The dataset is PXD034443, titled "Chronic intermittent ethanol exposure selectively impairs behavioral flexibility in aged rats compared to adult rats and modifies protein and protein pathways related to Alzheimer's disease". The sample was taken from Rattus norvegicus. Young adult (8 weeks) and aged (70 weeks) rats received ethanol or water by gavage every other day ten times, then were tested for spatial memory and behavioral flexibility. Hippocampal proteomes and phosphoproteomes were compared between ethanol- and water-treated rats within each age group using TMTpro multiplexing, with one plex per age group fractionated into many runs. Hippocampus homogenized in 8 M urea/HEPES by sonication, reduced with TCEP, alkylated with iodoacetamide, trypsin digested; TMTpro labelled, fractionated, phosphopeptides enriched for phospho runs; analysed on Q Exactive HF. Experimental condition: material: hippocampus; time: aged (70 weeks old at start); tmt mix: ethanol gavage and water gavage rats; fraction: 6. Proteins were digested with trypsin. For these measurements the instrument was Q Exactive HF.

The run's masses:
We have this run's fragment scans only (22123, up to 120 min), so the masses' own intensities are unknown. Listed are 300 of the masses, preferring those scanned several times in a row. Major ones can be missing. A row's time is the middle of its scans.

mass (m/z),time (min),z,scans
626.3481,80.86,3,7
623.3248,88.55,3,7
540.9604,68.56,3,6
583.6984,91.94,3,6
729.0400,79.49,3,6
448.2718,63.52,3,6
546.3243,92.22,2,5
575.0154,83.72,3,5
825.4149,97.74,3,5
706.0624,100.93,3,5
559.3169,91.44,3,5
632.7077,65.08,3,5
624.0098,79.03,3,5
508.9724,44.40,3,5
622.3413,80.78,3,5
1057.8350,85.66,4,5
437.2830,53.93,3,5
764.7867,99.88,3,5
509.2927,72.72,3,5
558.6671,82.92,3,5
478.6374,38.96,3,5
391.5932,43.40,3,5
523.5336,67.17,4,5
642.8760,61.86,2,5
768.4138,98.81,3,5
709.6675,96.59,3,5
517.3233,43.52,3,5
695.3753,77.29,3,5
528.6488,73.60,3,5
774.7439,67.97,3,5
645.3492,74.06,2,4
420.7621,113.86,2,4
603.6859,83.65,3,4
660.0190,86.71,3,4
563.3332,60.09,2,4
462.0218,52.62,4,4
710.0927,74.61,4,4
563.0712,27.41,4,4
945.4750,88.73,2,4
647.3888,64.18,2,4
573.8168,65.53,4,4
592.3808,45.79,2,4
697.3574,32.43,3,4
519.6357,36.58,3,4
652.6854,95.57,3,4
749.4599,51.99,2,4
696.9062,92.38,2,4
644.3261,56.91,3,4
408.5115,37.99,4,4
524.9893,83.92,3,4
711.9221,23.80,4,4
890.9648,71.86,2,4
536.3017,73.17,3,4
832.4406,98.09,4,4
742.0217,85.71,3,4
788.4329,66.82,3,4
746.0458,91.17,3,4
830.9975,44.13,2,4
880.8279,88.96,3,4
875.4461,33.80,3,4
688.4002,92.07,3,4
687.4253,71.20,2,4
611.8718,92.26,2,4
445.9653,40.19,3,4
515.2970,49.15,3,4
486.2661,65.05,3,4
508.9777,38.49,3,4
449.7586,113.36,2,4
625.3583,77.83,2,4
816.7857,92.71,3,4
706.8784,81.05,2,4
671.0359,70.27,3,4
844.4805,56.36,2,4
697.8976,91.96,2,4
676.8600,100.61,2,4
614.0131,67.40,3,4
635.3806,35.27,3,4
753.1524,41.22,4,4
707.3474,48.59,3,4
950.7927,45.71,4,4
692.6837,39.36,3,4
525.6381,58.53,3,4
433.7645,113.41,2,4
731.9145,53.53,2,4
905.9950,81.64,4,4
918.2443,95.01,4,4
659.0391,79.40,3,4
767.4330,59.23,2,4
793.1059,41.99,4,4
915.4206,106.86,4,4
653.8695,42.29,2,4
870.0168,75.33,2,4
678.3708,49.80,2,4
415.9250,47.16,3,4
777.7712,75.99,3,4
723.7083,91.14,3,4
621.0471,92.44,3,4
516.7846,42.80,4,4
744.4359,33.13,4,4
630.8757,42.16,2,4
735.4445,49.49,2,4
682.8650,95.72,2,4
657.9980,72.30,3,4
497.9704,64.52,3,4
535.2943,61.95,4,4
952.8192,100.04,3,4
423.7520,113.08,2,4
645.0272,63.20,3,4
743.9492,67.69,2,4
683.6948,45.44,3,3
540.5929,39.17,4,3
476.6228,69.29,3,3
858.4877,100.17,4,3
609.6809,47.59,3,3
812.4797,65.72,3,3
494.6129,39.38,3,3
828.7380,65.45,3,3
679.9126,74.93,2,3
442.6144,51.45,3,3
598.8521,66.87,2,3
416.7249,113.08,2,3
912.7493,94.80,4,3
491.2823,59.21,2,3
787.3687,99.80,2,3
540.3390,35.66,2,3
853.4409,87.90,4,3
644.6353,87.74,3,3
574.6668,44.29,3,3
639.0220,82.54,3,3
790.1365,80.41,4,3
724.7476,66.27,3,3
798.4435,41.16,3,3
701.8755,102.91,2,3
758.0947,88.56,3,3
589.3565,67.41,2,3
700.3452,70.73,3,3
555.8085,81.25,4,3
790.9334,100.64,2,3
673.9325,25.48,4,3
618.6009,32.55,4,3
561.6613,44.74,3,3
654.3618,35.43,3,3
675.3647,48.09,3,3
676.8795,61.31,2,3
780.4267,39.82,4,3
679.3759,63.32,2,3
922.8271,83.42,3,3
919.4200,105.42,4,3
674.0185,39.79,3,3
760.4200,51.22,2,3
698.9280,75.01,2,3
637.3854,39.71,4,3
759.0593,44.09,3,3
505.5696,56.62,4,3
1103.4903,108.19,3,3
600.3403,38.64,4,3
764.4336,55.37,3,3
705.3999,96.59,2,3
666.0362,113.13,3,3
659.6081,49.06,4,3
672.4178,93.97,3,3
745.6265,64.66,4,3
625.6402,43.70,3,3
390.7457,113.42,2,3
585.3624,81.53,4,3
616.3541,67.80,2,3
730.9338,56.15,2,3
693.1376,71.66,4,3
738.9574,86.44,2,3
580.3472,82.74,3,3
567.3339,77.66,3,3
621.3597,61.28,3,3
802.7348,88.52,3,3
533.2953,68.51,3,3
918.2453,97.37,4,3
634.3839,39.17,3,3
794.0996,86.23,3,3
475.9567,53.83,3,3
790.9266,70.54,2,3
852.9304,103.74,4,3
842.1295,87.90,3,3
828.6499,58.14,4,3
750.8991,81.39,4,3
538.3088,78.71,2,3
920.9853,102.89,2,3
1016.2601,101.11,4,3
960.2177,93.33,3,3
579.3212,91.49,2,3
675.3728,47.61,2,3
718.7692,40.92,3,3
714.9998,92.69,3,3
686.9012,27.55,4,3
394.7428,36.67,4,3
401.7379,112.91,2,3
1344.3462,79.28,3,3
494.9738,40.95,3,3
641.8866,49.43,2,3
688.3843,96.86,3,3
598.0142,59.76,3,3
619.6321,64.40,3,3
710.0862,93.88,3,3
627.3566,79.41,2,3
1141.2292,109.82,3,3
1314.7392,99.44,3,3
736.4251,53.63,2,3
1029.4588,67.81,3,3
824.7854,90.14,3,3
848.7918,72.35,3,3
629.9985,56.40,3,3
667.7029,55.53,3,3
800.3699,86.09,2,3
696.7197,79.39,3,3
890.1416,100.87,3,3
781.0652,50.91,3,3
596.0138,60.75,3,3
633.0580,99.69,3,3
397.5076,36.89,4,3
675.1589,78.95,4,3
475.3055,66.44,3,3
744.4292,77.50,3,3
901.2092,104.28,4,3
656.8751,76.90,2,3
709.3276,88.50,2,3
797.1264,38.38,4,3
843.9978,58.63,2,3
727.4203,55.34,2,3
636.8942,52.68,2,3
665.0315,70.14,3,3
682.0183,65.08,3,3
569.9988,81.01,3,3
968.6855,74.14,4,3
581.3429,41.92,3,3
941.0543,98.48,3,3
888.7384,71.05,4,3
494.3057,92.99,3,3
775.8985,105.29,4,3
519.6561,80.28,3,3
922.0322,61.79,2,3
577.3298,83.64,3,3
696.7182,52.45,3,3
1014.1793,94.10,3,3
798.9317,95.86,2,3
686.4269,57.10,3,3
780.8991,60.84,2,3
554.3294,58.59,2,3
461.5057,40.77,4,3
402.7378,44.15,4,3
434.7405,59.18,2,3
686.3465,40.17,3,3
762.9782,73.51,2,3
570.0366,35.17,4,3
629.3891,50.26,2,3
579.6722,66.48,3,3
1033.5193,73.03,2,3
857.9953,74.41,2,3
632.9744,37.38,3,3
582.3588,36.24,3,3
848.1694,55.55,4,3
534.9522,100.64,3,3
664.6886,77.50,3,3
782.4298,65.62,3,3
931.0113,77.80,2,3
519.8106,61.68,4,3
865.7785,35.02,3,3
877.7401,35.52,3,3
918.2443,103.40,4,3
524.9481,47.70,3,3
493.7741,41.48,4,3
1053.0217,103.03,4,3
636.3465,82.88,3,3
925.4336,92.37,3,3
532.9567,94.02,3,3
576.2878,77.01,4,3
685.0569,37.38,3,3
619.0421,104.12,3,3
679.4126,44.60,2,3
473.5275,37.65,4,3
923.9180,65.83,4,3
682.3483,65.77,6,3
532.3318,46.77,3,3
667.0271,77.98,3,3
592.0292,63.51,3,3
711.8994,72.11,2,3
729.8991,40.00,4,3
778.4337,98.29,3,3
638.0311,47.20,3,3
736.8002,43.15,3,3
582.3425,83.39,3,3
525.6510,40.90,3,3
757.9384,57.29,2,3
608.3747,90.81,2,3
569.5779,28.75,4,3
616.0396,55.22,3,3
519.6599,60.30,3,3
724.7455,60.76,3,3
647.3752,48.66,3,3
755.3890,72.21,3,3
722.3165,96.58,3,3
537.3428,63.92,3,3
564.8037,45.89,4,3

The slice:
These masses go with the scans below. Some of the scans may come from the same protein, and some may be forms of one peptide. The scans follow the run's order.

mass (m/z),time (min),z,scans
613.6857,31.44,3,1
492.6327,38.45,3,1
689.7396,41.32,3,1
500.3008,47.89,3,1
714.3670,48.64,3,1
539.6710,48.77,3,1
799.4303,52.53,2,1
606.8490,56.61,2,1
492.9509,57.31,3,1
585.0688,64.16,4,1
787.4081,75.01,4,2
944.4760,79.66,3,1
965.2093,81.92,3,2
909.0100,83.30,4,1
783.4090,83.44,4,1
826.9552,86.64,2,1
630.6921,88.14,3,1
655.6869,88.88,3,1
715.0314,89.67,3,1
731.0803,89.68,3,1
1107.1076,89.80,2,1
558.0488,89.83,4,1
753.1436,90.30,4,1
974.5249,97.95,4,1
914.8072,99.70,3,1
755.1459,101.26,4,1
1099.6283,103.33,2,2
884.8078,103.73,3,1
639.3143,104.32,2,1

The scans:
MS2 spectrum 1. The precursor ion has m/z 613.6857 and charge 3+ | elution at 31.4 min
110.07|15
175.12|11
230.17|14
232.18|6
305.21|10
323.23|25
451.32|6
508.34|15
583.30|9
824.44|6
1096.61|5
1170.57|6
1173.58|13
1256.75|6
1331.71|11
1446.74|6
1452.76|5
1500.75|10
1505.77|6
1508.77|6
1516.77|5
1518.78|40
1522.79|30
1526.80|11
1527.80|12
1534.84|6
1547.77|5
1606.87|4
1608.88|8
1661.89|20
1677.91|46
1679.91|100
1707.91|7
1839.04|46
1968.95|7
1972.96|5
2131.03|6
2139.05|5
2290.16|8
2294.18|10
Labelled peaks: y_1+ +K[TMTpro] 451.32, y_2+ +G 508.34, y_5+ +NSD 824.44, y_6+ +K[TMTpro] 1256.75, b_2+ +[TMTpro]-YD 583.30, b_6+ 1331.71, prec+ 1839.04, tag ion 305.21
ID: [TMTpro]-YDK[TMTpro]NSDGK[TMTpro]
Chance of being right: 0.90

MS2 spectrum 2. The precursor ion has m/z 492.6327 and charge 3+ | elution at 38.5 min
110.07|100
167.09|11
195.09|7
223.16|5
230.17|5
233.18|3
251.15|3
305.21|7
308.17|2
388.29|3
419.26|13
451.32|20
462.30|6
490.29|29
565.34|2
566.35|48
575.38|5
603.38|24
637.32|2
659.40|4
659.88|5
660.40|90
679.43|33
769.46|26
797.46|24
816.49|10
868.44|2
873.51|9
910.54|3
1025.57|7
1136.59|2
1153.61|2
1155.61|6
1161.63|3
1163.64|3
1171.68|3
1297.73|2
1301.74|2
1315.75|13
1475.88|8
Labelled peaks: y_1+ +K[TMTpro] 451.32, y_2+ +D 566.35, y_3+ +I 679.43, y_4+ +H 816.49, y_5+ +G 873.51, b_1+ +[TMTpro]-N 419.26, b_2+ +A 490.29, b_3+ +L 603.38, b_4+ +G 660.40, b_5+ +H 797.46, b_6+ +I 910.54, b_7+ +D 1025.57, a_2+ 462.30, a_3+ 575.38, a_5+ 769.46, prec+ 1475.88, internal-GH-CO 167.09, internal-GH 195.09, internal-HI-CO 223.16, internal-HI 251.15, internal-LGH 308.17, immonium H 110.07, tag ion 305.21
ID: [TMTpro]-NALGHIDK[TMTpro]
Chance of being right: 0.99

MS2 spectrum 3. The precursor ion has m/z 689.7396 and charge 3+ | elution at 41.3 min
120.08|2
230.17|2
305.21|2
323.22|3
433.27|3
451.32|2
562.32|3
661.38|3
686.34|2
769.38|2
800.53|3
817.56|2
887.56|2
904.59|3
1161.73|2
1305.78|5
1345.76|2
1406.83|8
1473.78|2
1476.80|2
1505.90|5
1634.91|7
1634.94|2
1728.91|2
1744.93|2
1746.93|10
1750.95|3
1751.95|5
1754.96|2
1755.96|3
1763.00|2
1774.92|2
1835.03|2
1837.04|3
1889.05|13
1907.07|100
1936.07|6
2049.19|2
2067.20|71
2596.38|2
Labelled peaks: y_1+ +K[TMTpro] 451.32, y_4+ +PIR 817.56, y_5+ +S 904.59, y_8+ +SAV 1161.73, y_10+ +GS 1305.78, y_11+ +T 1406.83, y_12+ +V 1505.90, y_13+ +E 1634.94, b_1+ +[TMTpro]-Q 433.27, b_2+ +E 562.32, b_3+ +V 661.38, y_4-NH3+ 800.53, y_5-NH3+ 887.56, prec+ 2067.20, tag ion 305.21
ID: [TMTpro]-QEVTGSSAVSPIRK[TMTpro]
Chance of being right: 0.90

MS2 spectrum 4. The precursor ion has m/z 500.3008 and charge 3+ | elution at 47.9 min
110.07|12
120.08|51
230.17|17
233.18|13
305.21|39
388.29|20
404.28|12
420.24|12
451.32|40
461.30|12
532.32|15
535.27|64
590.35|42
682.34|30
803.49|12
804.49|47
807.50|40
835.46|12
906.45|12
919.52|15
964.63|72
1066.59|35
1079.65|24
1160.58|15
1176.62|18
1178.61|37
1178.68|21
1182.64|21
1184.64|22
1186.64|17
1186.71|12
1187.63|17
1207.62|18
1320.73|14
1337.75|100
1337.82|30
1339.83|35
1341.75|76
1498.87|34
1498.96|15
Labelled peaks: y_1+ +K[TMTpro] 451.32, y_5+ 964.63, y_6+ +D 1079.65, b_1+ +[TMTpro]-D 420.24, b_2+ +D 535.27, b_3+ +F 682.34, immonium F 120.08, tag ion 305.21
ID: [TMTpro]-DDFPLRK[TMTpro]
Chance of being right: 0.90

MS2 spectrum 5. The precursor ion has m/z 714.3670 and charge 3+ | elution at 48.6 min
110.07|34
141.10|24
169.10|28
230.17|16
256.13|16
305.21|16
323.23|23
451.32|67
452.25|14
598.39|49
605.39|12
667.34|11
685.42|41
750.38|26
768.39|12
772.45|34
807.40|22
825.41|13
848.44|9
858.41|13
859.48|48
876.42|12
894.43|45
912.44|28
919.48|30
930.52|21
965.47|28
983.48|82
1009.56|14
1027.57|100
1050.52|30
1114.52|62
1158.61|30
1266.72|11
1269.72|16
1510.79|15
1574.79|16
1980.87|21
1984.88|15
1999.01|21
Labelled peaks: y_1+ +K[TMTpro] 451.32, y_2+ +F 598.39, y_3+ +S 685.42, y_4+ +S 772.45, y_5+ +S 859.48, y_6+ +A 930.52, y_7+ +P 1027.57, y_8+ +M 1158.61, b_1+ +[TMTpro]-M[Oxidation] 452.25, b_3+ +QS 667.34, b_4+ +T 768.39, b_5+ +G 825.41, b_6+ +S 912.44, b_7+ +A 983.48, b_8+ +M 1114.52, y_7-H2O+ 1009.56, b_4-H2O+ 750.38, b_5-H2O+ 807.40, b_6-CH4SO+ 848.44, b_6-H2O+ 894.43, b_7-CH4SO+ 919.48, b_7-H2O+ 965.47, b_8-CH4SO+ 1050.52, internal-PA-CO 141.10, internal-PA 169.10, internal-PAS 256.13, tag ion 305.21
ID: [TMTpro]-M[Oxidation]QSTGSAMPASSSFK[TMTpro]
Chance of being right: 0.99

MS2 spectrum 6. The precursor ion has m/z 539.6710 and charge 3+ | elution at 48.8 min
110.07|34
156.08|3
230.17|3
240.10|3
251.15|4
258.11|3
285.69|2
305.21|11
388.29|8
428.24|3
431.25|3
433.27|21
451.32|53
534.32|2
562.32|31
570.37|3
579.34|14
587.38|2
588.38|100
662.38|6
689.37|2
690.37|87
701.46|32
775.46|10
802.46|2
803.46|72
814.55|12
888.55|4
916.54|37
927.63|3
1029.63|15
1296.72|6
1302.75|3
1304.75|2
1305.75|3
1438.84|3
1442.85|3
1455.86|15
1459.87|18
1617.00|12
Labelled peaks: y_1+ +K[TMTpro] 451.32, y_2+ +H 588.38, y_3+ +L 701.46, y_4+ +L 814.55, y_5+ +L 927.63, b_1+ +[TMTpro]-Q 433.27, b_2+ +E 562.32, b_3+ +Q 690.37, b_4+ +L 803.46, b_5+ +L 916.54, b_6+ +L 1029.63, y_2-H2O+ 570.37, a_2+ 534.32, a_3+ 662.38, a_4+ 775.46, a_5+ 888.55, prec+ 1617.00, internal-EQ-H2O 240.10, internal-LH 251.15, internal-EQ 258.11, immonium H 110.07, tag ion 305.21
ID: [TMTpro]-QEQLLLHK[TMTpro]
Chance of being right: 0.99

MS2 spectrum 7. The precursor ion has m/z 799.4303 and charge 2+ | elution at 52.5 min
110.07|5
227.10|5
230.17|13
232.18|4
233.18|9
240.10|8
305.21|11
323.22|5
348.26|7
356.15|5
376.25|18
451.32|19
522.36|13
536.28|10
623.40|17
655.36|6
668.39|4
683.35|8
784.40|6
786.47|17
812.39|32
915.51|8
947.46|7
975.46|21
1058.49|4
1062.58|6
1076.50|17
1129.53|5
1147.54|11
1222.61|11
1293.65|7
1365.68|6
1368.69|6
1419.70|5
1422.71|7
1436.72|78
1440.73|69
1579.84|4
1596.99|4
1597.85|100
Labelled peaks: y_1+ +K[TMTpro] 451.32, y_2+ +A 522.36, y_3+ +T 623.40, y_4+ +Y 786.47, y_5+ +E 915.51, y_6+ +F 1062.58, y_7+ +C[Carbamidomethyl] 1222.61, b_1+ +[TMTpro]-A 376.25, b_2+ +C[Carbamidomethyl] 536.28, b_3+ +F 683.35, b_4+ +E 812.39, b_5+ +Y 975.46, b_6+ +T 1076.50, b_7+ +A 1147.54, b_6-H2O+ 1058.49, b_7-H2O+ 1129.53, a_1+ 348.26, a_3+ 655.36, a_4+ 784.40, a_5+ 947.46, prec+ 1597.85, tag ion 305.21
ID: [TMTpro]-AC[Carbamidomethyl]FEYTAK[TMTpro]
Chance of being right: 0.99

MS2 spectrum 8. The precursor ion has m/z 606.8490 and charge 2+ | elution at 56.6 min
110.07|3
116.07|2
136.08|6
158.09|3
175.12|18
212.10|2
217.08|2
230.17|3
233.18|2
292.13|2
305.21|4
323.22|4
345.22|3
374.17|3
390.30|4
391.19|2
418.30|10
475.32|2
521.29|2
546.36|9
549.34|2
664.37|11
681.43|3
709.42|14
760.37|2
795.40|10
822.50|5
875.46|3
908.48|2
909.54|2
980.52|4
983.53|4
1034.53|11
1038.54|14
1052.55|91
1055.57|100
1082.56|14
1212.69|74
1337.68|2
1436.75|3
Labelled peaks: y_1+ +R 175.12, y_3+ +SE 391.19, y_7+ 795.40, b_1+ +[TMTpro]-I 418.30, b_2+ +G 475.32, b_3+ +A 546.36, b_4+ +Y 709.42, b_5+ +L 822.50, b_6+ +S 909.54, y_1-NH3+ 158.09, y_3-NH3+ 374.17, a_1+ 390.30, a_4+ 681.43, prec+ 1212.69, immonium Y 136.08, tag ion 305.21
ID: [TMTpro]-IGAYLSER
Chance of being right: 0.99

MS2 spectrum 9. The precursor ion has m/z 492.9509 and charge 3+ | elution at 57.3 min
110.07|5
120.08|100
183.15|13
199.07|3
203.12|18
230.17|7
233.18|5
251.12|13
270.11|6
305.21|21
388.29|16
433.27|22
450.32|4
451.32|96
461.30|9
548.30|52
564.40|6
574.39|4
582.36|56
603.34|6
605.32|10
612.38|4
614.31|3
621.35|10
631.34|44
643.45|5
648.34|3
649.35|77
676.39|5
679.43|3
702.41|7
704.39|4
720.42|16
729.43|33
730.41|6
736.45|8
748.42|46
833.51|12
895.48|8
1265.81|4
Labelled peaks: y_1+ +K[TMTpro] 451.32, y_2+ +M 582.36, y_3+ +F 729.43, b_1+ +[TMTpro]-Q 433.27, b_2+ +D 548.30, b_3+ +T 649.35, b_4+ +V 748.42, b_5+ +F 895.48, b_3-H2O+ 631.34, b_4-H2O+ 730.41, a_3+ 621.35, a_4+ 720.42, immonium F 120.08, tag ion 305.21
ID: [TMTpro]-QDTVFMK[TMTpro]
Chance of being right: 0.99

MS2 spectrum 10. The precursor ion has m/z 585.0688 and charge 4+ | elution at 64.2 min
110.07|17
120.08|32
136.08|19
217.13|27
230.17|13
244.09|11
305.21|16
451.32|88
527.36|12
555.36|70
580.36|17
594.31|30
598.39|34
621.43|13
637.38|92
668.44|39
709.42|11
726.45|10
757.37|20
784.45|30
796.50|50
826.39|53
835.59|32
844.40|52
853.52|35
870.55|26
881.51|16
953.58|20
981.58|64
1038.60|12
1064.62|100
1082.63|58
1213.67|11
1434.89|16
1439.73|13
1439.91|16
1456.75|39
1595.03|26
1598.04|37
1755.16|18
Labelled peaks: y_1+ +K[TMTpro] 451.32, y_2+ +E 580.36, y_3+ +G 637.38, y_4+ +F 784.45, y_5+ +P 881.51, b_2+ +[TMTpro]-LH 555.36, b_3+ +L 668.44, b_4+ +Q 796.50, b_5+ +G 853.52, b_6+ +Q 981.58, b_7+ +T 1082.63, b_8+ +M 1213.67, b_10+ +QD 1456.75, b_7-H2O+ 1064.62, b_10-NH3+ 1439.73, a_2+ 527.36, a_6+ 953.58, internal-QD 244.09, immonium H 110.07, immonium F 120.08, tag ion 305.21
ID: [TMTpro]-LHLQGQTMQDPFGEK[TMTpro]
Chance of being right: 0.99

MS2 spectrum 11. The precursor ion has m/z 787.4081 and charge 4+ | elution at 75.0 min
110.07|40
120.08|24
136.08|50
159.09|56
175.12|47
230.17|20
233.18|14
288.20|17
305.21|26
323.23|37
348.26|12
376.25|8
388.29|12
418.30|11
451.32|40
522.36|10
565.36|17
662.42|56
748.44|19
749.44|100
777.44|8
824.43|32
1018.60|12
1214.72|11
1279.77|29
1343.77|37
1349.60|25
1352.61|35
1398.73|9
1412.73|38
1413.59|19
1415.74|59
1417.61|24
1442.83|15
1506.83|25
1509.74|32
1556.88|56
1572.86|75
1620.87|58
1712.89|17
Labelled peaks: y_1+ +K[TMTpro] 451.32, y_2+ +N 565.36, y_3+ +P 662.42, y_4+ +D 777.44, b_1+ +[TMTpro]-L 418.30, b_6+ 1018.60, b_8+ +PV 1214.72, b_9+ +E 1343.77, b_10+ +Y 1506.83, b_11+ +N 1620.87, b_9-CH4SO+ 1279.77, b_10-CH4SO+ 1442.83, b_11-CH4SO+ 1556.88, immonium Y 136.08, immonium W 159.09, tag ion 305.21
ID: [TMTpro]-LRPISM[Oxidation]PVEYNWVGDYEDPNK[TMTpro]
Chance of being right: 0.99

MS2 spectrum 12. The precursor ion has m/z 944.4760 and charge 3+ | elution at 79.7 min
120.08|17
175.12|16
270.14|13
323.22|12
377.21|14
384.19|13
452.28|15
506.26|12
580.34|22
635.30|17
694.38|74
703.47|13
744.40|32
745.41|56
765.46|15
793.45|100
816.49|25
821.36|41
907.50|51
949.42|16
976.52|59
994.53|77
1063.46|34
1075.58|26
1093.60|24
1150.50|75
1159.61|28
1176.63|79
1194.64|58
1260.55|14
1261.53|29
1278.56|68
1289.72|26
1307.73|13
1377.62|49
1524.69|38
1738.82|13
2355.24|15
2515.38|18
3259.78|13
Labelled peaks: y_1+ +R 175.12, y_3+ +TT 377.21, y_4+ +E 506.26, y_5+ +E 635.30, y_7+ +GE 821.36, y_8+ +Q 949.42, y_9+ +N 1063.46, y_10+ +S 1150.50, y_11+ +Q 1278.56, y_12+ +V 1377.62, y_13+ +F 1524.69, y_15+ +TL 1738.82, b_1+ +[TMTpro]-F 452.28, b_2+ +Q 580.34, b_3+ +N 694.38, b_4+ +V 793.45, b_5+ +N 907.50, b_6+ +S 994.53, b_7+ +V 1093.60, b_8+ +T 1194.64, b_9+ +L 1307.73, y_11-H2O+ 1260.55, y_11-NH3+ 1261.53, b_6-H2O+ 976.52, b_7-H2O+ 1075.58, b_8-H2O+ 1176.63, b_9-H2O+ 1289.72, a_4+ 765.46, immonium F 120.08
ID: [TMTpro]-FQNVNSVTLFVQSNQGEEETTR
Chance of being right: 0.99

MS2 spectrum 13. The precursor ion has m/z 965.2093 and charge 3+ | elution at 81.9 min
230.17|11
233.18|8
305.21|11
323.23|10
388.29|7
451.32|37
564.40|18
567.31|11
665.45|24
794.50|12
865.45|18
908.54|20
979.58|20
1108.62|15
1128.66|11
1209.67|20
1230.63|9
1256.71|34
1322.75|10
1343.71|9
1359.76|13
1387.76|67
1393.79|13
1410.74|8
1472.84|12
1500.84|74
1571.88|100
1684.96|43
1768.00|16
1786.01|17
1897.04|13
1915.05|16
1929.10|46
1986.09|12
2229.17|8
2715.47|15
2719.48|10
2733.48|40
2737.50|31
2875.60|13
Labelled peaks: y_1+ +K[TMTpro] 451.32, y_2+ +L 564.40, y_3+ +T 665.45, y_4+ +E 794.50, y_5+ +N 908.54, y_6+ +A 979.58, y_7+ +E 1108.62, y_8+ +T 1209.67, y_9+ +L 1322.75, y_10+ +A 1393.79, b_2+ +[TMTpro]-FD 567.31, b_4+ +K[TMTpro]E 1128.66, b_5+ +Q 1256.71, b_6+ +M 1387.76, b_7+ +I 1500.84, b_8+ +A 1571.88, b_9+ +L 1684.96, b_10+ +T 1786.01, b_11+ +E 1915.05, b_12+ +A 1986.09, b_14+ +NE 2229.17, b_10-H2O+ 1768.00, b_11-H2O+ 1897.04, a_6+ 1359.76, a_7+ 1472.84, tag ion 305.21
ID: [TMTpro]-FDK[TMTpro]EQMIALTEANETLK[TMTpro]
Chance of being right: 0.99

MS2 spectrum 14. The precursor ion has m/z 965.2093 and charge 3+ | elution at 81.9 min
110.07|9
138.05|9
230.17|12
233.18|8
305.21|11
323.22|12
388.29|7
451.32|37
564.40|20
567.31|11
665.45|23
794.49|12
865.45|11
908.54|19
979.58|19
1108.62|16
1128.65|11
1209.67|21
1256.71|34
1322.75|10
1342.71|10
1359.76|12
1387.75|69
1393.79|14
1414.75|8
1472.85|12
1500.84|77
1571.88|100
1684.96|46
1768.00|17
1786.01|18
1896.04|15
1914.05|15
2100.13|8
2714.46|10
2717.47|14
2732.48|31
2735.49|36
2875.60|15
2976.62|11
Same precursor as scan 13 and at about the same time. The peaks in common include scan 13's y_3+, y_4+, y_5+, y_6+, y_7+, y_8+, y_9+ and y_10+.
Labelled peaks: y_1+ +K[TMTpro] 451.32, y_2+ +L 564.40, y_3+ +T 665.45, y_4+ +E 794.49, y_5+ +N 908.54, y_6+ +A 979.58, y_7+ +E 1108.62, y_8+ +T 1209.67, y_9+ +L 1322.75, y_10+ +A 1393.79, b_2+ +[TMTpro]-FD 567.31, b_4+ +K[TMTpro]E 1128.65, b_5+ +Q 1256.71, b_6+ +M 1387.75, b_7+ +I 1500.84, b_8+ +A 1571.88, b_9+ +L 1684.96, b_10+ +T 1786.01, b_13+ +EAN 2100.13, b_10-H2O+ 1768.00, a_6+ 1359.76, a_7+ 1472.85, tag ion 305.21
ID: [TMTpro]-FDK[TMTpro]EQMIALTEANETLK[TMTpro]
Chance of being right: 0.99

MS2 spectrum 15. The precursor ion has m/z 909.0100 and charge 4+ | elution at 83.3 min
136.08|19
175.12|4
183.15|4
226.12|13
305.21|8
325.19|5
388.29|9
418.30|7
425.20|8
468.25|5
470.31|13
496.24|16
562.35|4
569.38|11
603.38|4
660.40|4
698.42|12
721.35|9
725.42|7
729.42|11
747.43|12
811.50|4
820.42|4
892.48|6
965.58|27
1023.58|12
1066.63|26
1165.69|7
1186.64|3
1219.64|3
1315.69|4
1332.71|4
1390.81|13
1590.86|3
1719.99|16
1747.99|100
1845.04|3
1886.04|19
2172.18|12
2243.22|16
Labelled peaks: y_1+ +R 175.12, y_4+ +PVV 470.31, y_5+ +V 569.38, y_6+ +E 698.42, y_7+ +I 811.50, y_9+ +GP 965.58, y_10+ +T 1066.63, y_11+ +V 1165.69, y_13+ +PQ 1390.81, y_18+ 1886.04, b_1+ +[TMTpro]-I 418.30, b_4+ +GGA 603.38, b_5+ +G 660.40, b_6+ +S 747.43, b_8+ +YI 1023.58, b_9+ +Y 1186.64, b_10+ +E 1315.69, b_11+ +K[TMTpro] 1747.99, b_12+ +P 1845.04, b_15+ +PTE 2172.18, b_16+ +A 2243.22, b_6-H2O+ 729.42, b_7-H2O+ 892.48, a_11+ 1719.99, internal-PQ 226.12, internal-PQV 325.19, internal-PPTE 425.20, internal-PPTEA 496.24, internal-EK[TMTpro] 562.35, internal-YEK[TMTpro] 725.42, immonium Y 136.08, tag ion 305.21
ID: [TMTpro]-IGGAGSYIYEK[TMTpro]PPTEAPQVTGPIEVPVVR
Chance of being right: 0.99

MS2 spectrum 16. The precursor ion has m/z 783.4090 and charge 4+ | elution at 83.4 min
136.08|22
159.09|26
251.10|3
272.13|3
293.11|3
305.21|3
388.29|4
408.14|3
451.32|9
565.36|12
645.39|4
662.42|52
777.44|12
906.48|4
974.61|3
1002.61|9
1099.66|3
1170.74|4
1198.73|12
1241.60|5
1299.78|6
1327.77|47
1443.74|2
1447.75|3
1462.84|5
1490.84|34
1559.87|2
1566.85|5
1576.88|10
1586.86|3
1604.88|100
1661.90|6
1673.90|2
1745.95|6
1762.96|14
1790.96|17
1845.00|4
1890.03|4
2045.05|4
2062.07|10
Relative to scan 11, the neutral mass is about 16.00 Da lighter. Shared peaks include that scan's y_1+, y_2+, y_3+ and y_4+. Shifted by that mass: that scan's b_6+ to 1002.61, b_8+ to 1198.73, b_9+ to 1327.77, b_10+ to 1490.84, b_11+ to 1604.88.
Labelled peaks: y_1+ +K[TMTpro] 451.32, y_2+ +N 565.36, y_3+ +P 662.42, y_4+ +D 777.44, y_5+ +E 906.48, y_8+ +GDY 1241.60, b_6+ 1002.61, b_7+ +P 1099.66, b_8+ +V 1198.73, b_9+ +E 1327.77, b_10+ +Y 1490.84, b_11+ +N 1604.88, b_12+ +W 1790.96, b_13+ +V 1890.03, b_15+ +GD 2062.07, y_3-NH3+ 645.39, b_11-H2O+ 1586.86, b_15-NH3+ 2045.05, a_6+ 974.61, a_8+ 1170.74, a_9+ 1299.78, a_10+ 1462.84, a_11+ 1576.88, a_12+ 1762.96, internal-EY 293.11, internal-DYE 408.14, immonium Y 136.08, immonium W 159.09, tag ion 305.21
ID: [TMTpro]-LRPISMPVEYNWVGDYEDPNK[TMTpro]
Chance of being right: 0.99

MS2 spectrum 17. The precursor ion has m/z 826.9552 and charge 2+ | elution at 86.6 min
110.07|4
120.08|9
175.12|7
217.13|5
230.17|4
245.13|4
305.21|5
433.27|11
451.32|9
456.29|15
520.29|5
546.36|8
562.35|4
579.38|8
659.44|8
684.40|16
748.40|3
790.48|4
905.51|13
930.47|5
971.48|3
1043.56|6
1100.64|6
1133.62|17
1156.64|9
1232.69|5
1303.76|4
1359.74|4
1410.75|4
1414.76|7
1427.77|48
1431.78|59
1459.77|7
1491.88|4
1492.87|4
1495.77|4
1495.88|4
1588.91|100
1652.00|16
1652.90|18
Labelled peaks: y_1+ +R 175.12, y_4+ +VVM[Oxidation] 520.29, y_6+ +LD 748.40, b_1+ +[TMTpro]-Q 433.27, b_2+ +L 546.36, b_3+ +L 659.44, b_4+ +M 790.48, b_5+ +D 905.51, b_7+ +LD 1133.62, b_8+ +V 1232.69, y_4-CH4SO+ 456.29, y_6-CH4SO+ 684.40, y_8-CH4SO+ 930.47, y_9-CH4SO+ 1043.56, y_10-CH4SO+ 1156.64, prec+ 1652.90, tag ion 305.21
ID: [TMTpro]-QLLMDLDVVM[Oxidation]R
Chance of being right: 0.99

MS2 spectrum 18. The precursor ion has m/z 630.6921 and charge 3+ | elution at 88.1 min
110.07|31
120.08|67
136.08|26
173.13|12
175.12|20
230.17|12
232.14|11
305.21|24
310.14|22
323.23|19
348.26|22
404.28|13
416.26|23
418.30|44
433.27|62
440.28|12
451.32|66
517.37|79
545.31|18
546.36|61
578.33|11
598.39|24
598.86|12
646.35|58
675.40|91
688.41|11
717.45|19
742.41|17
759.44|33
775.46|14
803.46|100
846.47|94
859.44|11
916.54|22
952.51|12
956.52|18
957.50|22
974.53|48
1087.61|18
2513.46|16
Labelled peaks: y_1+ +R 175.12, y_2+ +G 232.14, y_4+ +AL 416.26, y_5+ +E 545.31, y_6+ +T 646.35, y_7+ +L 759.44, y_8+ +S 846.47, y_9+ +Q 974.53, y_10+ +L 1087.61, b_1+ +[TMTpro]-Q 433.27, b_2+ +L 546.36, b_3+ +E 675.40, b_4+ +Q 803.46, b_5+ +L 916.54, y_7-NH3+ 742.41, y_9-H2O+ 956.52, y_9-NH3+ 957.50, a_4+ 775.46, tag ion 305.21
ID: [TMTpro]-QLEQLQSLTEALGR
Chance of being right: 0.99

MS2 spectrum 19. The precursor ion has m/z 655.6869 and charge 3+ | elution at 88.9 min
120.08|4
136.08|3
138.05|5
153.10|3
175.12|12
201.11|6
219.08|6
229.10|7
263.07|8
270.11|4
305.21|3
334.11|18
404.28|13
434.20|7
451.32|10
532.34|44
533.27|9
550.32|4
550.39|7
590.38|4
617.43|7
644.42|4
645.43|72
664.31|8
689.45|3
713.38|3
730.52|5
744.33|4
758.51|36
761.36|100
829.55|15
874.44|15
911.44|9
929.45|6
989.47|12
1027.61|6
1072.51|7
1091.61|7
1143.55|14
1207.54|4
Labelled peaks: y_1+ +R 175.12, y_4+ +SGD 434.20, y_5+ +V 533.27, y_6+ +M 664.31, y_7+ +P 761.36, y_8+ +L 874.44, y_9+ +D 989.47, y_11+ +AM[Oxidation] 1207.54, b_1+ +[TMTpro]-V 404.28, b_2+ +Q 532.34, b_3+ +L 645.43, b_4+ +I 758.51, b_5+ +A 829.55, b_7+ +M[Oxidation]D 1091.61, y_7-NH3+ 744.33, y_10-CH4SO+ 1072.51, y_11-CH4SO+ 1143.55, b_7-CH4SO+ 1027.61, a_3+ 617.43, a_4+ 730.52, internal-PM-CO 201.11, internal-AM[Oxidation] 219.08, internal-PM 229.10, internal-M[Oxidation]D 263.07, internal-AM[Oxidation]D 334.11, tag ion 305.21
ID: [TMTpro]-VQLIAM[Oxidation]DLPMVSGDR
Chance of being right: 0.99

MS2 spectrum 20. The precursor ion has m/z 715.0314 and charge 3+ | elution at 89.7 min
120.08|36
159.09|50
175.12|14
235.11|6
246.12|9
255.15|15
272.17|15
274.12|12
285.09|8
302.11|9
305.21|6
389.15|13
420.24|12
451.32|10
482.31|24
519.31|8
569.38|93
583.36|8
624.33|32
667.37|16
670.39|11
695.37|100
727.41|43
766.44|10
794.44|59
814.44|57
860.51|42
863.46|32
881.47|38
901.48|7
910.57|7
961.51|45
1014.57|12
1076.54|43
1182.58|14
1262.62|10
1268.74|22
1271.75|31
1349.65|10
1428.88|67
Labelled peaks: y_1+ +R 175.12, y_2+ +P 272.17, y_4+ +PL 482.31, y_5+ +T 583.36, y_6+ +S 670.39, y_7+ +G 727.41, y_8+ +S 814.44, y_9+ +F 961.51, y_10+ +D 1076.54, y_11+ +W 1262.62, y_12+ +S 1349.65, b_1+ +[TMTpro]-D 420.24, b_3+ +FG 624.33, b_4+ +A 695.37, b_5+ +V 794.44, b_6+ +S 881.47, b_8+ +WD 1182.58, y_2-NH3+ 255.15, b_6-H2O+ 863.46, a_4+ 667.37, a_5+ 766.44, internal-FS 235.11, internal-SW-CO 246.12, internal-SW 274.12, internal-WD 302.11, internal-SWD 389.15, immonium F 120.08, immonium W 159.09, tag ion 305.21
ID: [TMTpro]-DFGAVSWDFSGSTPLPR
Chance of being right: 0.99

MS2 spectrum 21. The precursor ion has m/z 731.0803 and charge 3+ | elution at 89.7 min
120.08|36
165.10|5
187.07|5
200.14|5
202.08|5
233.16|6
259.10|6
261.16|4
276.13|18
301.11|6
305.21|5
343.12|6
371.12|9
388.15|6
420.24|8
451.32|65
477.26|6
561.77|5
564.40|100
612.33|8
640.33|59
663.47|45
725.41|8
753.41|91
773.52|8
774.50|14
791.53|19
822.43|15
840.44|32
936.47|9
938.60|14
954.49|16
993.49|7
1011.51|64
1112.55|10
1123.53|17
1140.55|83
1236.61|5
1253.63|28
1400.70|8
Labelled peaks: y_1+ +K[TMTpro] 451.32, y_2+ +L 564.40, y_3+ +V 663.47, y_4+ +Q 791.53, y_5+ +F 938.60, b_1+ +[TMTpro]-D 420.24, b_2+ +G 477.26, b_3+ +Y 640.33, b_4+ +I 753.41, b_5+ +S 840.44, b_6+ +N 954.49, b_7+ +G 1011.51, b_8+ +E 1140.55, b_9+ +L 1253.63, b_10+ +F 1400.70, y_4-H2O+ 773.52, y_4-NH3+ 774.50, b_5-H2O+ 822.43, b_6-H2O+ 936.47, b_7-H2O+ 993.49, b_8-NH3+ 1123.53, b_9-NH3+ 1236.61, a_3+ 612.33, a_4+ 725.41, a_8+ 1112.55, internal-GE 187.07, internal-SN 202.08, internal-LF-CO 233.16, internal-SNG 259.10, internal-LF 261.16, internal-FQ 276.13, internal-NGE 301.11, internal-SNGE 388.15, immonium F 120.08, tag ion 305.21
ID: [TMTpro]-DGYISNGELFQVLK[TMTpro]
Chance of being right: 0.99

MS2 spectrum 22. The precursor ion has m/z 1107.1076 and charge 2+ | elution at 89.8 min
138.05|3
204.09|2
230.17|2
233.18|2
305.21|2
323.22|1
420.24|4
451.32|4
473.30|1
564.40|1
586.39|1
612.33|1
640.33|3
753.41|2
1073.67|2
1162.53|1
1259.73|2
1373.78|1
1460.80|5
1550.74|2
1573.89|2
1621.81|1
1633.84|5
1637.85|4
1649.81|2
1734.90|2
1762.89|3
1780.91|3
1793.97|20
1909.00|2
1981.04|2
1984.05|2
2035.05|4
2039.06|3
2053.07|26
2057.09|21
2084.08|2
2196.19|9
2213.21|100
Compared with scan 21, this peptide measures about 21.98 Da heavier. The peaks in common include that scan's b_1+, b_3+, b_4+, y_1+ and y_2+. Moved by the same mass: that scan's b_8+ to 1162.53.
Labelled peaks: y_1+ +K[TMTpro] 451.32, y_2+ +L 564.40, y_8+ 1259.73, y_9+ +N 1373.78, y_10+ +S 1460.80, y_11+ +I 1573.89, y_13+ +GY 1793.97, b_1+ +[TMTpro]-D 420.24, b_3+ +GY 640.33, b_4+ +I 753.41, b_8+ 1162.53, b_11+ +LFQ 1550.74, b_12+ +V 1649.81, b_13+ +L 1762.89, a_3+ 612.33, a_12+ 1621.81, a_13+ 1734.90, prec+ 2213.21, tag ion 305.21
ID: [TMTpro]-DGYISNGELFQVLK[TMTpro] with a sodium ion in place of a proton (+21.982 Da) (unlocalised)
Chance of being right: 0.90

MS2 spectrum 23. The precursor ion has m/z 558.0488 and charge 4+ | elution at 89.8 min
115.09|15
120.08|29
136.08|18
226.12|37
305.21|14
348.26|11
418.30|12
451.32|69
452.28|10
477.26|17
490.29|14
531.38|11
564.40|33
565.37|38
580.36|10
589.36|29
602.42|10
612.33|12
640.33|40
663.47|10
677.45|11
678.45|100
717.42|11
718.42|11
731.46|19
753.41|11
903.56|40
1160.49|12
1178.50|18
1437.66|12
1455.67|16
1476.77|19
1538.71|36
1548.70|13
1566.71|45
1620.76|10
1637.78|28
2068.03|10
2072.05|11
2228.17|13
Compared with scan 21, the neutral mass is about 37.95 Da heavier. Shared peaks include that scan's b_2+, b_3+, b_4+, y_1+, y_2+ and y_3+. Moved by the same mass: that scan's b_8+ to 1178.50.
Labelled peaks: y_1+ +K[TMTpro] 451.32, y_2+ +L 564.40, y_3+ +V 663.47, y_10+ 1476.77, b_2+ +[TMTpro]-DG 477.26, b_3+ +Y 640.33, b_4+ +I 753.41, b_8+ 1178.50, b_11+ +LFQ 1566.71, b_8-H2O+ 1160.49, b_11-H2O+ 1548.70, a_3+ 612.33, a_11+ 1538.71, immonium F 120.08, immonium Y 136.08, tag ion 305.21
ID: [TMTpro]-DGYISNGELFQVLK[TMTpro], carrying a calcium ion in place of two protons (+37.947 Da) at an undetermined site
Chance of being right: 0.90

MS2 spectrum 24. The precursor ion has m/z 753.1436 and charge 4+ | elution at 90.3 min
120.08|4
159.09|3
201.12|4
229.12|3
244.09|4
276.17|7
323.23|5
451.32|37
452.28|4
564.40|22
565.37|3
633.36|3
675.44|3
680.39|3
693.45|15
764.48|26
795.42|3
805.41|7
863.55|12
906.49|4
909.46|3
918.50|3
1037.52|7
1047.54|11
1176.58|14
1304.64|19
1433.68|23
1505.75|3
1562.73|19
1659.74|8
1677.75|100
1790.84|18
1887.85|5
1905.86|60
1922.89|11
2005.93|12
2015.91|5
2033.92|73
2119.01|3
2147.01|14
Labelled peaks: y_1+ +K[TMTpro] 451.32, y_2+ +I 564.40, y_3+ +E 693.45, y_4+ +A 764.48, y_5+ +V 863.55, b_3+ +[TMTpro]-RGD 633.36, b_5+ +GD 805.41, b_6+ +L 918.50, b_7+ +E 1047.54, b_8+ +E 1176.58, b_9+ +Q 1304.64, b_10+ +E 1433.68, b_11+ +E 1562.73, b_12+ +D 1677.75, b_13+ +I 1790.84, b_14+ +D 1905.86, b_15+ +Q 2033.92, b_16+ +I 2147.01, y_3-H2O+ 675.44, y_15-H2O++ 1037.52, b_12-H2O+ 1659.74, b_14-H2O+ 1887.85, b_15-H2O+ 2015.91, a_15+ 2005.93, a_16+ 2119.01, internal-DL-CO 201.12, internal-DL 229.12, internal-DQ 244.09
ID: [TMTpro]-RGDGDLEEQEEDIDQIVAEIK[TMTpro]
Chance of being right: 0.99

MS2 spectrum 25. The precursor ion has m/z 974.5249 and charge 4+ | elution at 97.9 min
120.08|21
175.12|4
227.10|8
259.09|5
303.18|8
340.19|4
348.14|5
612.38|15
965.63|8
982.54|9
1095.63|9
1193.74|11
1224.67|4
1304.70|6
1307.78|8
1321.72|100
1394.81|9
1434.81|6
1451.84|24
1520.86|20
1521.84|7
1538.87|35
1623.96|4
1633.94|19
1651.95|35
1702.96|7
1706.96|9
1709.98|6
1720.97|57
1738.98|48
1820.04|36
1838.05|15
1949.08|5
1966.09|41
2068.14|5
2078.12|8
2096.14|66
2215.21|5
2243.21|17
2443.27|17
Labelled peaks: y_1+ +R 175.12, y_2+ +Q 303.18, y_5+ +PLV 612.38, y_8+ +QQN 982.54, y_9+ +L 1095.63, y_10+ +E 1224.67, y_11+ +P 1321.72, y_12+ +L 1434.81, y_13+ +S 1521.84, b_3+ +[TMTpro]-K[TMTpro]LD 965.63, b_5+ +LD 1193.74, b_6+ +N 1307.78, b_7+ +S 1394.81, b_8+ +G 1451.84, b_9+ +S 1538.87, b_10+ +L 1651.95, b_11+ +S 1738.98, b_12+ +V 1838.05, b_14+ +EE 2096.14, b_15+ +F 2243.21, y_11-NH3+ 1304.70, b_9-H2O+ 1520.86, b_10-H2O+ 1633.94, b_11-H2O+ 1720.97, b_12-H2O+ 1820.04, b_13-H2O+ 1949.08, b_14-H2O+ 2078.12, b_17-H2O+ 2443.27, a_10+ 1623.96, a_14+ 2068.14, a_15+ 2215.21, internal-PE 227.10, internal-EE 259.09, internal-LPE 340.19, immonium F 120.08
ID: [TMTpro]-K[TMTpro]LDLDNSGSLSVEEFMSLPELQQNPLVQR
Chance of being right: 0.99

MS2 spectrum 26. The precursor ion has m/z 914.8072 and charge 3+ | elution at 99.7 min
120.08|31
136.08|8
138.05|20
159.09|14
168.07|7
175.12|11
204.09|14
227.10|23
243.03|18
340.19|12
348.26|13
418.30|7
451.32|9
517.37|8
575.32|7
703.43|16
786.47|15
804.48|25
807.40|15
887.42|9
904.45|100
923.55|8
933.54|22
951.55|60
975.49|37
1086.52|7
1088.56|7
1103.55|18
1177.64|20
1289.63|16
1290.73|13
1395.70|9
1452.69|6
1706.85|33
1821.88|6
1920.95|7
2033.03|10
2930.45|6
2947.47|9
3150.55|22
Labelled peaks: y_1+ +R 175.12, y_7+ 807.40, y_8+ +P 904.45, y_9+ +A 975.49, y_10+ +Q 1103.55, y_11+ +W 1289.63, y_12+ +Y 1452.69, b_1+ +[TMTpro]-L 418.30, b_2+ +V 517.37, b_4+ +AD 703.43, b_5+ +T 804.48, b_6+ +F 951.55, b_8+ +PE 1177.64, b_9+ +L 1290.73, y_8-NH3+ 887.42, y_10-NH3+ 1086.52, b_5-H2O+ 786.47, b_6-H2O+ 933.54, a_6+ 923.55, internal-PE 227.10, internal-PEL 340.19, immonium F 120.08, immonium Y 136.08, immonium W 159.09
ID: [TMTpro]-LVADTFPELYWQAPPSYLGDR
Chance of being right: 0.99

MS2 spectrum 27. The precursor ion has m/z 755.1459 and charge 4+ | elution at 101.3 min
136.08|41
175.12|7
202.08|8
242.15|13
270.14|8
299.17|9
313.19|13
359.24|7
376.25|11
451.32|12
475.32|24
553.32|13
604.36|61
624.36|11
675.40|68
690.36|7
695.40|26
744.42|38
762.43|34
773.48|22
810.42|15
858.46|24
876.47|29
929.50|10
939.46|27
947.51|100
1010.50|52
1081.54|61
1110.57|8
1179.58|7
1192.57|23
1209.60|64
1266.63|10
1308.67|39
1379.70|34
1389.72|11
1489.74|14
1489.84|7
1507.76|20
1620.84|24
Labelled peaks: y_1+ +R 175.12, y_3+ +AL 359.24, y_5+ +GH 553.32, y_6+ +A 624.36, y_7+ +A 695.40, y_8+ +D 810.42, y_9+ +E 939.46, y_10+ +A 1010.50, y_11+ +A 1081.54, y_12+ +Q 1209.60, y_13+ +V 1308.67, y_14+ +A 1379.70, y_14++ 690.36, y_15+ +Q 1507.76, y_16+ +L 1620.84, b_1+ +[TMTpro]-A 376.25, b_2+ +V 475.32, b_3+ +E 604.36, b_4+ +A 675.40, b_5+ +S 762.43, b_6+ +N 876.47, b_7+ +A 947.51, b_8+ +Y 1110.57, y_12-NH3+ 1192.57, y_15-H2O+ 1489.74, b_5-H2O+ 744.42, b_6-H2O+ 858.46, b_7-H2O+ 929.50, b_10-H2O+ 1266.63, internal-SN 202.08, internal-LQ 242.15, internal-QAV 299.17, internal-LQA 313.19, immonium Y 136.08
ID: [TMTpro]-AVEASNAYSSILQAVQAAEDAAGHALR
Chance of being right: 0.99

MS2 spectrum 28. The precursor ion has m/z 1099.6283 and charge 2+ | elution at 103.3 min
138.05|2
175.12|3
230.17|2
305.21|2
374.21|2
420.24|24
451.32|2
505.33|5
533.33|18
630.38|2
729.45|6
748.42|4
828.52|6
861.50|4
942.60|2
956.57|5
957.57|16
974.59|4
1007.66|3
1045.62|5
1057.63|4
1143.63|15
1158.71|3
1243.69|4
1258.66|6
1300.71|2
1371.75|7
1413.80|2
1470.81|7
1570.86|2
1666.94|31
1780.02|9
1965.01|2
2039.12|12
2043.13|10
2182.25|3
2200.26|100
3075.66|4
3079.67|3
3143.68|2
Labelled peaks: y_1+ +R 175.12, y_3+ +AQ 374.21, y_8+ 956.57, b_1+ +[TMTpro]-D 420.24, b_2+ +I 533.33, b_3+ +P 630.38, b_4+ +V 729.45, b_5+ +V 828.52, a_2+ 505.33, tag ion 305.21
ID: [TMTpro]-DIPVVIDADGLWLIAQR
Chance of being right: 0.99

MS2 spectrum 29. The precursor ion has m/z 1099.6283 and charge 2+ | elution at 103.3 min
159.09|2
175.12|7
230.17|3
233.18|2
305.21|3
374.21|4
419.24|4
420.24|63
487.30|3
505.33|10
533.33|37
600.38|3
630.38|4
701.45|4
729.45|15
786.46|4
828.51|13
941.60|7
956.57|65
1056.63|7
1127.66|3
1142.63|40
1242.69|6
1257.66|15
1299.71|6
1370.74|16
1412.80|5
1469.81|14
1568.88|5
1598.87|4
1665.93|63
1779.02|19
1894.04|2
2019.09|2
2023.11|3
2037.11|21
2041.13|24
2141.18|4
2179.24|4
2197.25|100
The same precursor as scan 28 and at about the same time. Shared peaks include that scan's b_1+, b_2+, b_3+, b_4+, b_5+, y_1+, y_3+ and y_8+.
Labelled peaks: y_1+ +R 175.12, y_3+ +AQ 374.21, y_4+ +I 487.30, y_5+ +L 600.38, y_6+ +W 786.46, y_8+ +GL 956.57, y_10+ +AD 1142.63, y_11+ +D 1257.66, y_12+ +I 1370.74, y_13+ +V 1469.81, y_14+ +V 1568.88, y_15+ +P 1665.93, y_16+ +I 1779.02, b_1+ +[TMTpro]-D 420.24, b_2+ +I 533.33, b_3+ +P 630.38, b_4+ +V 729.45, b_5+ +V 828.51, b_6+ +I 941.60, b_7+ +D 1056.63, b_8+ +A 1127.66, b_9+ +D 1242.69, b_10+ +G 1299.71, b_11+ +L 1412.80, b_12+ +W 1598.87, a_2+ 505.33, a_4+ 701.45, immonium W 159.09, tag ion 305.21
ID: [TMTpro]-DIPVVIDADGLWLIAQR
Chance of being right: 0.99

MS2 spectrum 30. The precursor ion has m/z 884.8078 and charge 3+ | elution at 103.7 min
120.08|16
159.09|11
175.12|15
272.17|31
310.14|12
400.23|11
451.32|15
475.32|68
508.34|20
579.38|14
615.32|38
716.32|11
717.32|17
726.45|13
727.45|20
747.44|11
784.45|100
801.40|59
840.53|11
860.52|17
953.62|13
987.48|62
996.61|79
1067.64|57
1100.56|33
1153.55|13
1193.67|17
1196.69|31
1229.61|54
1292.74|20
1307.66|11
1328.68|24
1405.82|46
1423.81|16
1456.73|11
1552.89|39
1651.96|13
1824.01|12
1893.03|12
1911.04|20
Labelled peaks: y_1+ +R 175.12, y_2+ +P 272.17, y_3+ +Q 400.23, y_5+ +SQ 615.32, y_6+ +W 801.40, y_7+ +W 987.48, y_8+ +L 1100.56, y_9+ +E 1229.61, y_10+ +V 1328.68, y_11+ +Q 1456.73, b_2+ +[TMTpro]-GL 475.32, b_5+ +PPD 784.45, b_7+ +VL 996.61, b_8+ +A 1067.64, b_9+ +E 1196.69, b_11+ +QV 1423.81, internal-PPD 310.14, immonium W 159.09
ID: [TMTpro]-GLPPDVLAEQVELWWSQQPR
Chance of being right: 0.99

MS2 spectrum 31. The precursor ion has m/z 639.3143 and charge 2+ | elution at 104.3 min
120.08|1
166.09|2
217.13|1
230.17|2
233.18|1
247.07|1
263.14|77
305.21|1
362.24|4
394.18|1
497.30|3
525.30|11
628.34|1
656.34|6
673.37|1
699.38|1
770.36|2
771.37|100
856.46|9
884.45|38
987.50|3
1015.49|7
Labelled peaks: y_1+ +F 166.09, y_2+ +P 263.14, y_3+ +M 394.18, b_1+ +[TMTpro]-G 362.24, b_2+ +Y 525.30, b_3+ +M 656.34, b_4+ +D 771.37, b_5+ +L 884.45, b_6+ +M 1015.49, a_2+ 497.30, a_3+ 628.34, a_5+ 856.46, a_6+ 987.50, internal-MD 247.07, immonium F 120.08, tag ion 305.21
ID: [TMTpro]-GYMDLMPF
Chance of being right: 0.99

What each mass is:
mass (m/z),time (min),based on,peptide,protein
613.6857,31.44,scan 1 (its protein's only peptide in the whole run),[TMTpro]-YDK[TMTpro]NSDGK[TMTpro],Calb2 (rests on one peptide)
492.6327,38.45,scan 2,[TMTpro]-NALGHIDK[TMTpro],Cep170
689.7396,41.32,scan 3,[TMTpro]-QEVTGSSAVSPIRK[TMTpro],Cnksr2
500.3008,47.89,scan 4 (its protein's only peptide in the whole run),[TMTpro]-DDFPLRK[TMTpro],Hdac4 (rests on one peptide)
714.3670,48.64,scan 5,[TMTpro]-M[Oxidation]QSTGSAMPASSSFK[TMTpro],Cep170
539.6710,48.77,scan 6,[TMTpro]-QEQLLLHK[TMTpro],Stat1
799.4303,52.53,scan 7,[TMTpro]-AC[Carbamidomethyl]FEYTAK[TMTpro],Itga6
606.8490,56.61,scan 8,[TMTpro]-IGAYLSER,Efr3b
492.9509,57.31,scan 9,[TMTpro]-QDTVFMK[TMTpro],Efr3b
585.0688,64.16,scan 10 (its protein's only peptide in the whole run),[TMTpro]-LHLQGQTMQDPFGEK[TMTpro],Ube2z (rests on one peptide)
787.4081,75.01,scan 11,[TMTpro]-LRPISM[Oxidation]PVEYNWVGDYEDPNK[TMTpro],Cnksr2
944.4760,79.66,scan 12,[TMTpro]-FQNVNSVTLFVQSNQGEEETTR,Txnl1
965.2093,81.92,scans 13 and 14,[TMTpro]-FDK[TMTpro]EQMIALTEANETLK[TMTpro],Golga3
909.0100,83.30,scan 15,[TMTpro]-IGGAGSYIYEK[TMTpro]PPTEAPQVTGPIEVPVVR,Crip2
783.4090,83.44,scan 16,[TMTpro]-LRPISMPVEYNWVGDYEDPNK[TMTpro],Cnksr2
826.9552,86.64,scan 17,[TMTpro]-QLLMDLDVVM[Oxidation]R,Map2k4
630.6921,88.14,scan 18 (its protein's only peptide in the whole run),[TMTpro]-QLEQLQSLTEALGR,Srrd (rests on one peptide)
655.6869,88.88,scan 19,[TMTpro]-VQLIAM[Oxidation]DLPMVSGDR,Scn2a (or a close relative)
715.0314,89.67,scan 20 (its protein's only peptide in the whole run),[TMTpro]-DFGAVSWDFSGSTPLPR,Asphd1 (rests on one peptide)
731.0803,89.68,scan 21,[TMTpro]-DGYISNGELFQVLK[TMTpro],Ppp3r1
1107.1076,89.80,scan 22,[TMTpro]-DGYISNGELFQVLK[TMTpro] with a sodium ion in place of a proton (+21.982 Da); the site is not settled,Ppp3r1
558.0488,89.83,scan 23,"[TMTpro]-DGYISNGELFQVLK[TMTpro] plus a calcium ion in place of two protons (+37.947 Da), site not determined",Ppp3r1
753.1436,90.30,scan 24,[TMTpro]-RGDGDLEEQEEDIDQIVAEIK[TMTpro],Apba2
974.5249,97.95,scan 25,[TMTpro]-K[TMTpro]LDLDNSGSLSVEEFMSLPELQQNPLVQR,Ppp3r1
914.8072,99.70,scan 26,[TMTpro]-LVADTFPELYWQAPPSYLGDR,Lama5
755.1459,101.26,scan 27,[TMTpro]-AVEASNAYSSILQAVQAAEDAAGHALR,Lama5
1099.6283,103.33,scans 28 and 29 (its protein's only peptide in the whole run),[TMTpro]-DIPVVIDADGLWLIAQR,Naxd (rests on one peptide)
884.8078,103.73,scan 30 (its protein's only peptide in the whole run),[TMTpro]-GLPPDVLAEQVELWWSQQPR,Uncharacterized protein RGD1311937_predicted (A6JZJ4) (rests on one peptide)
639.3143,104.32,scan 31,[TMTpro]-GYMDLMPF,Txnl1

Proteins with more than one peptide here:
- Scans 2 and 5: 2 peptides of Centrosomal protein 170 (Cep170, A0A0G2K315). These scans cover residues 822-829 and 1320-1334 of its 1650 residues.
- Scans 3, 11 and 16: 2 peptides of Connector enhancer of kinase suppressor of ras 2 (Cnksr2, Q9Z1T4). These scans cover residues 437-457 and 747-760 of its 1032 residues.
- Scans 8 and 9: 2 peptides of EFR3 homolog B (Efr3b, A0A8I5ZM57). These scans cover residues 53-60 and 513-519 of its 817 residues.
- Scans 12 and 31: 2 peptides of Thioredoxin-like protein 1 (Txnl1, Q920J4). These scans cover residues 122-129 and 238-259 of its 289 residues.
- Scans 21, 22, 23 and 25: 2 peptides of Calcineurin subunit B type 1 (Ppp3r1, P63100). These scans cover residues 29-57 and 104-117 of its 170 residues.
- Scans 26 and 27: 2 peptides of Laminin subunit alpha-5 (Lama5, F1MAN8). These scans cover residues 1684-1704 and 2516-2542 of its 3713 residues.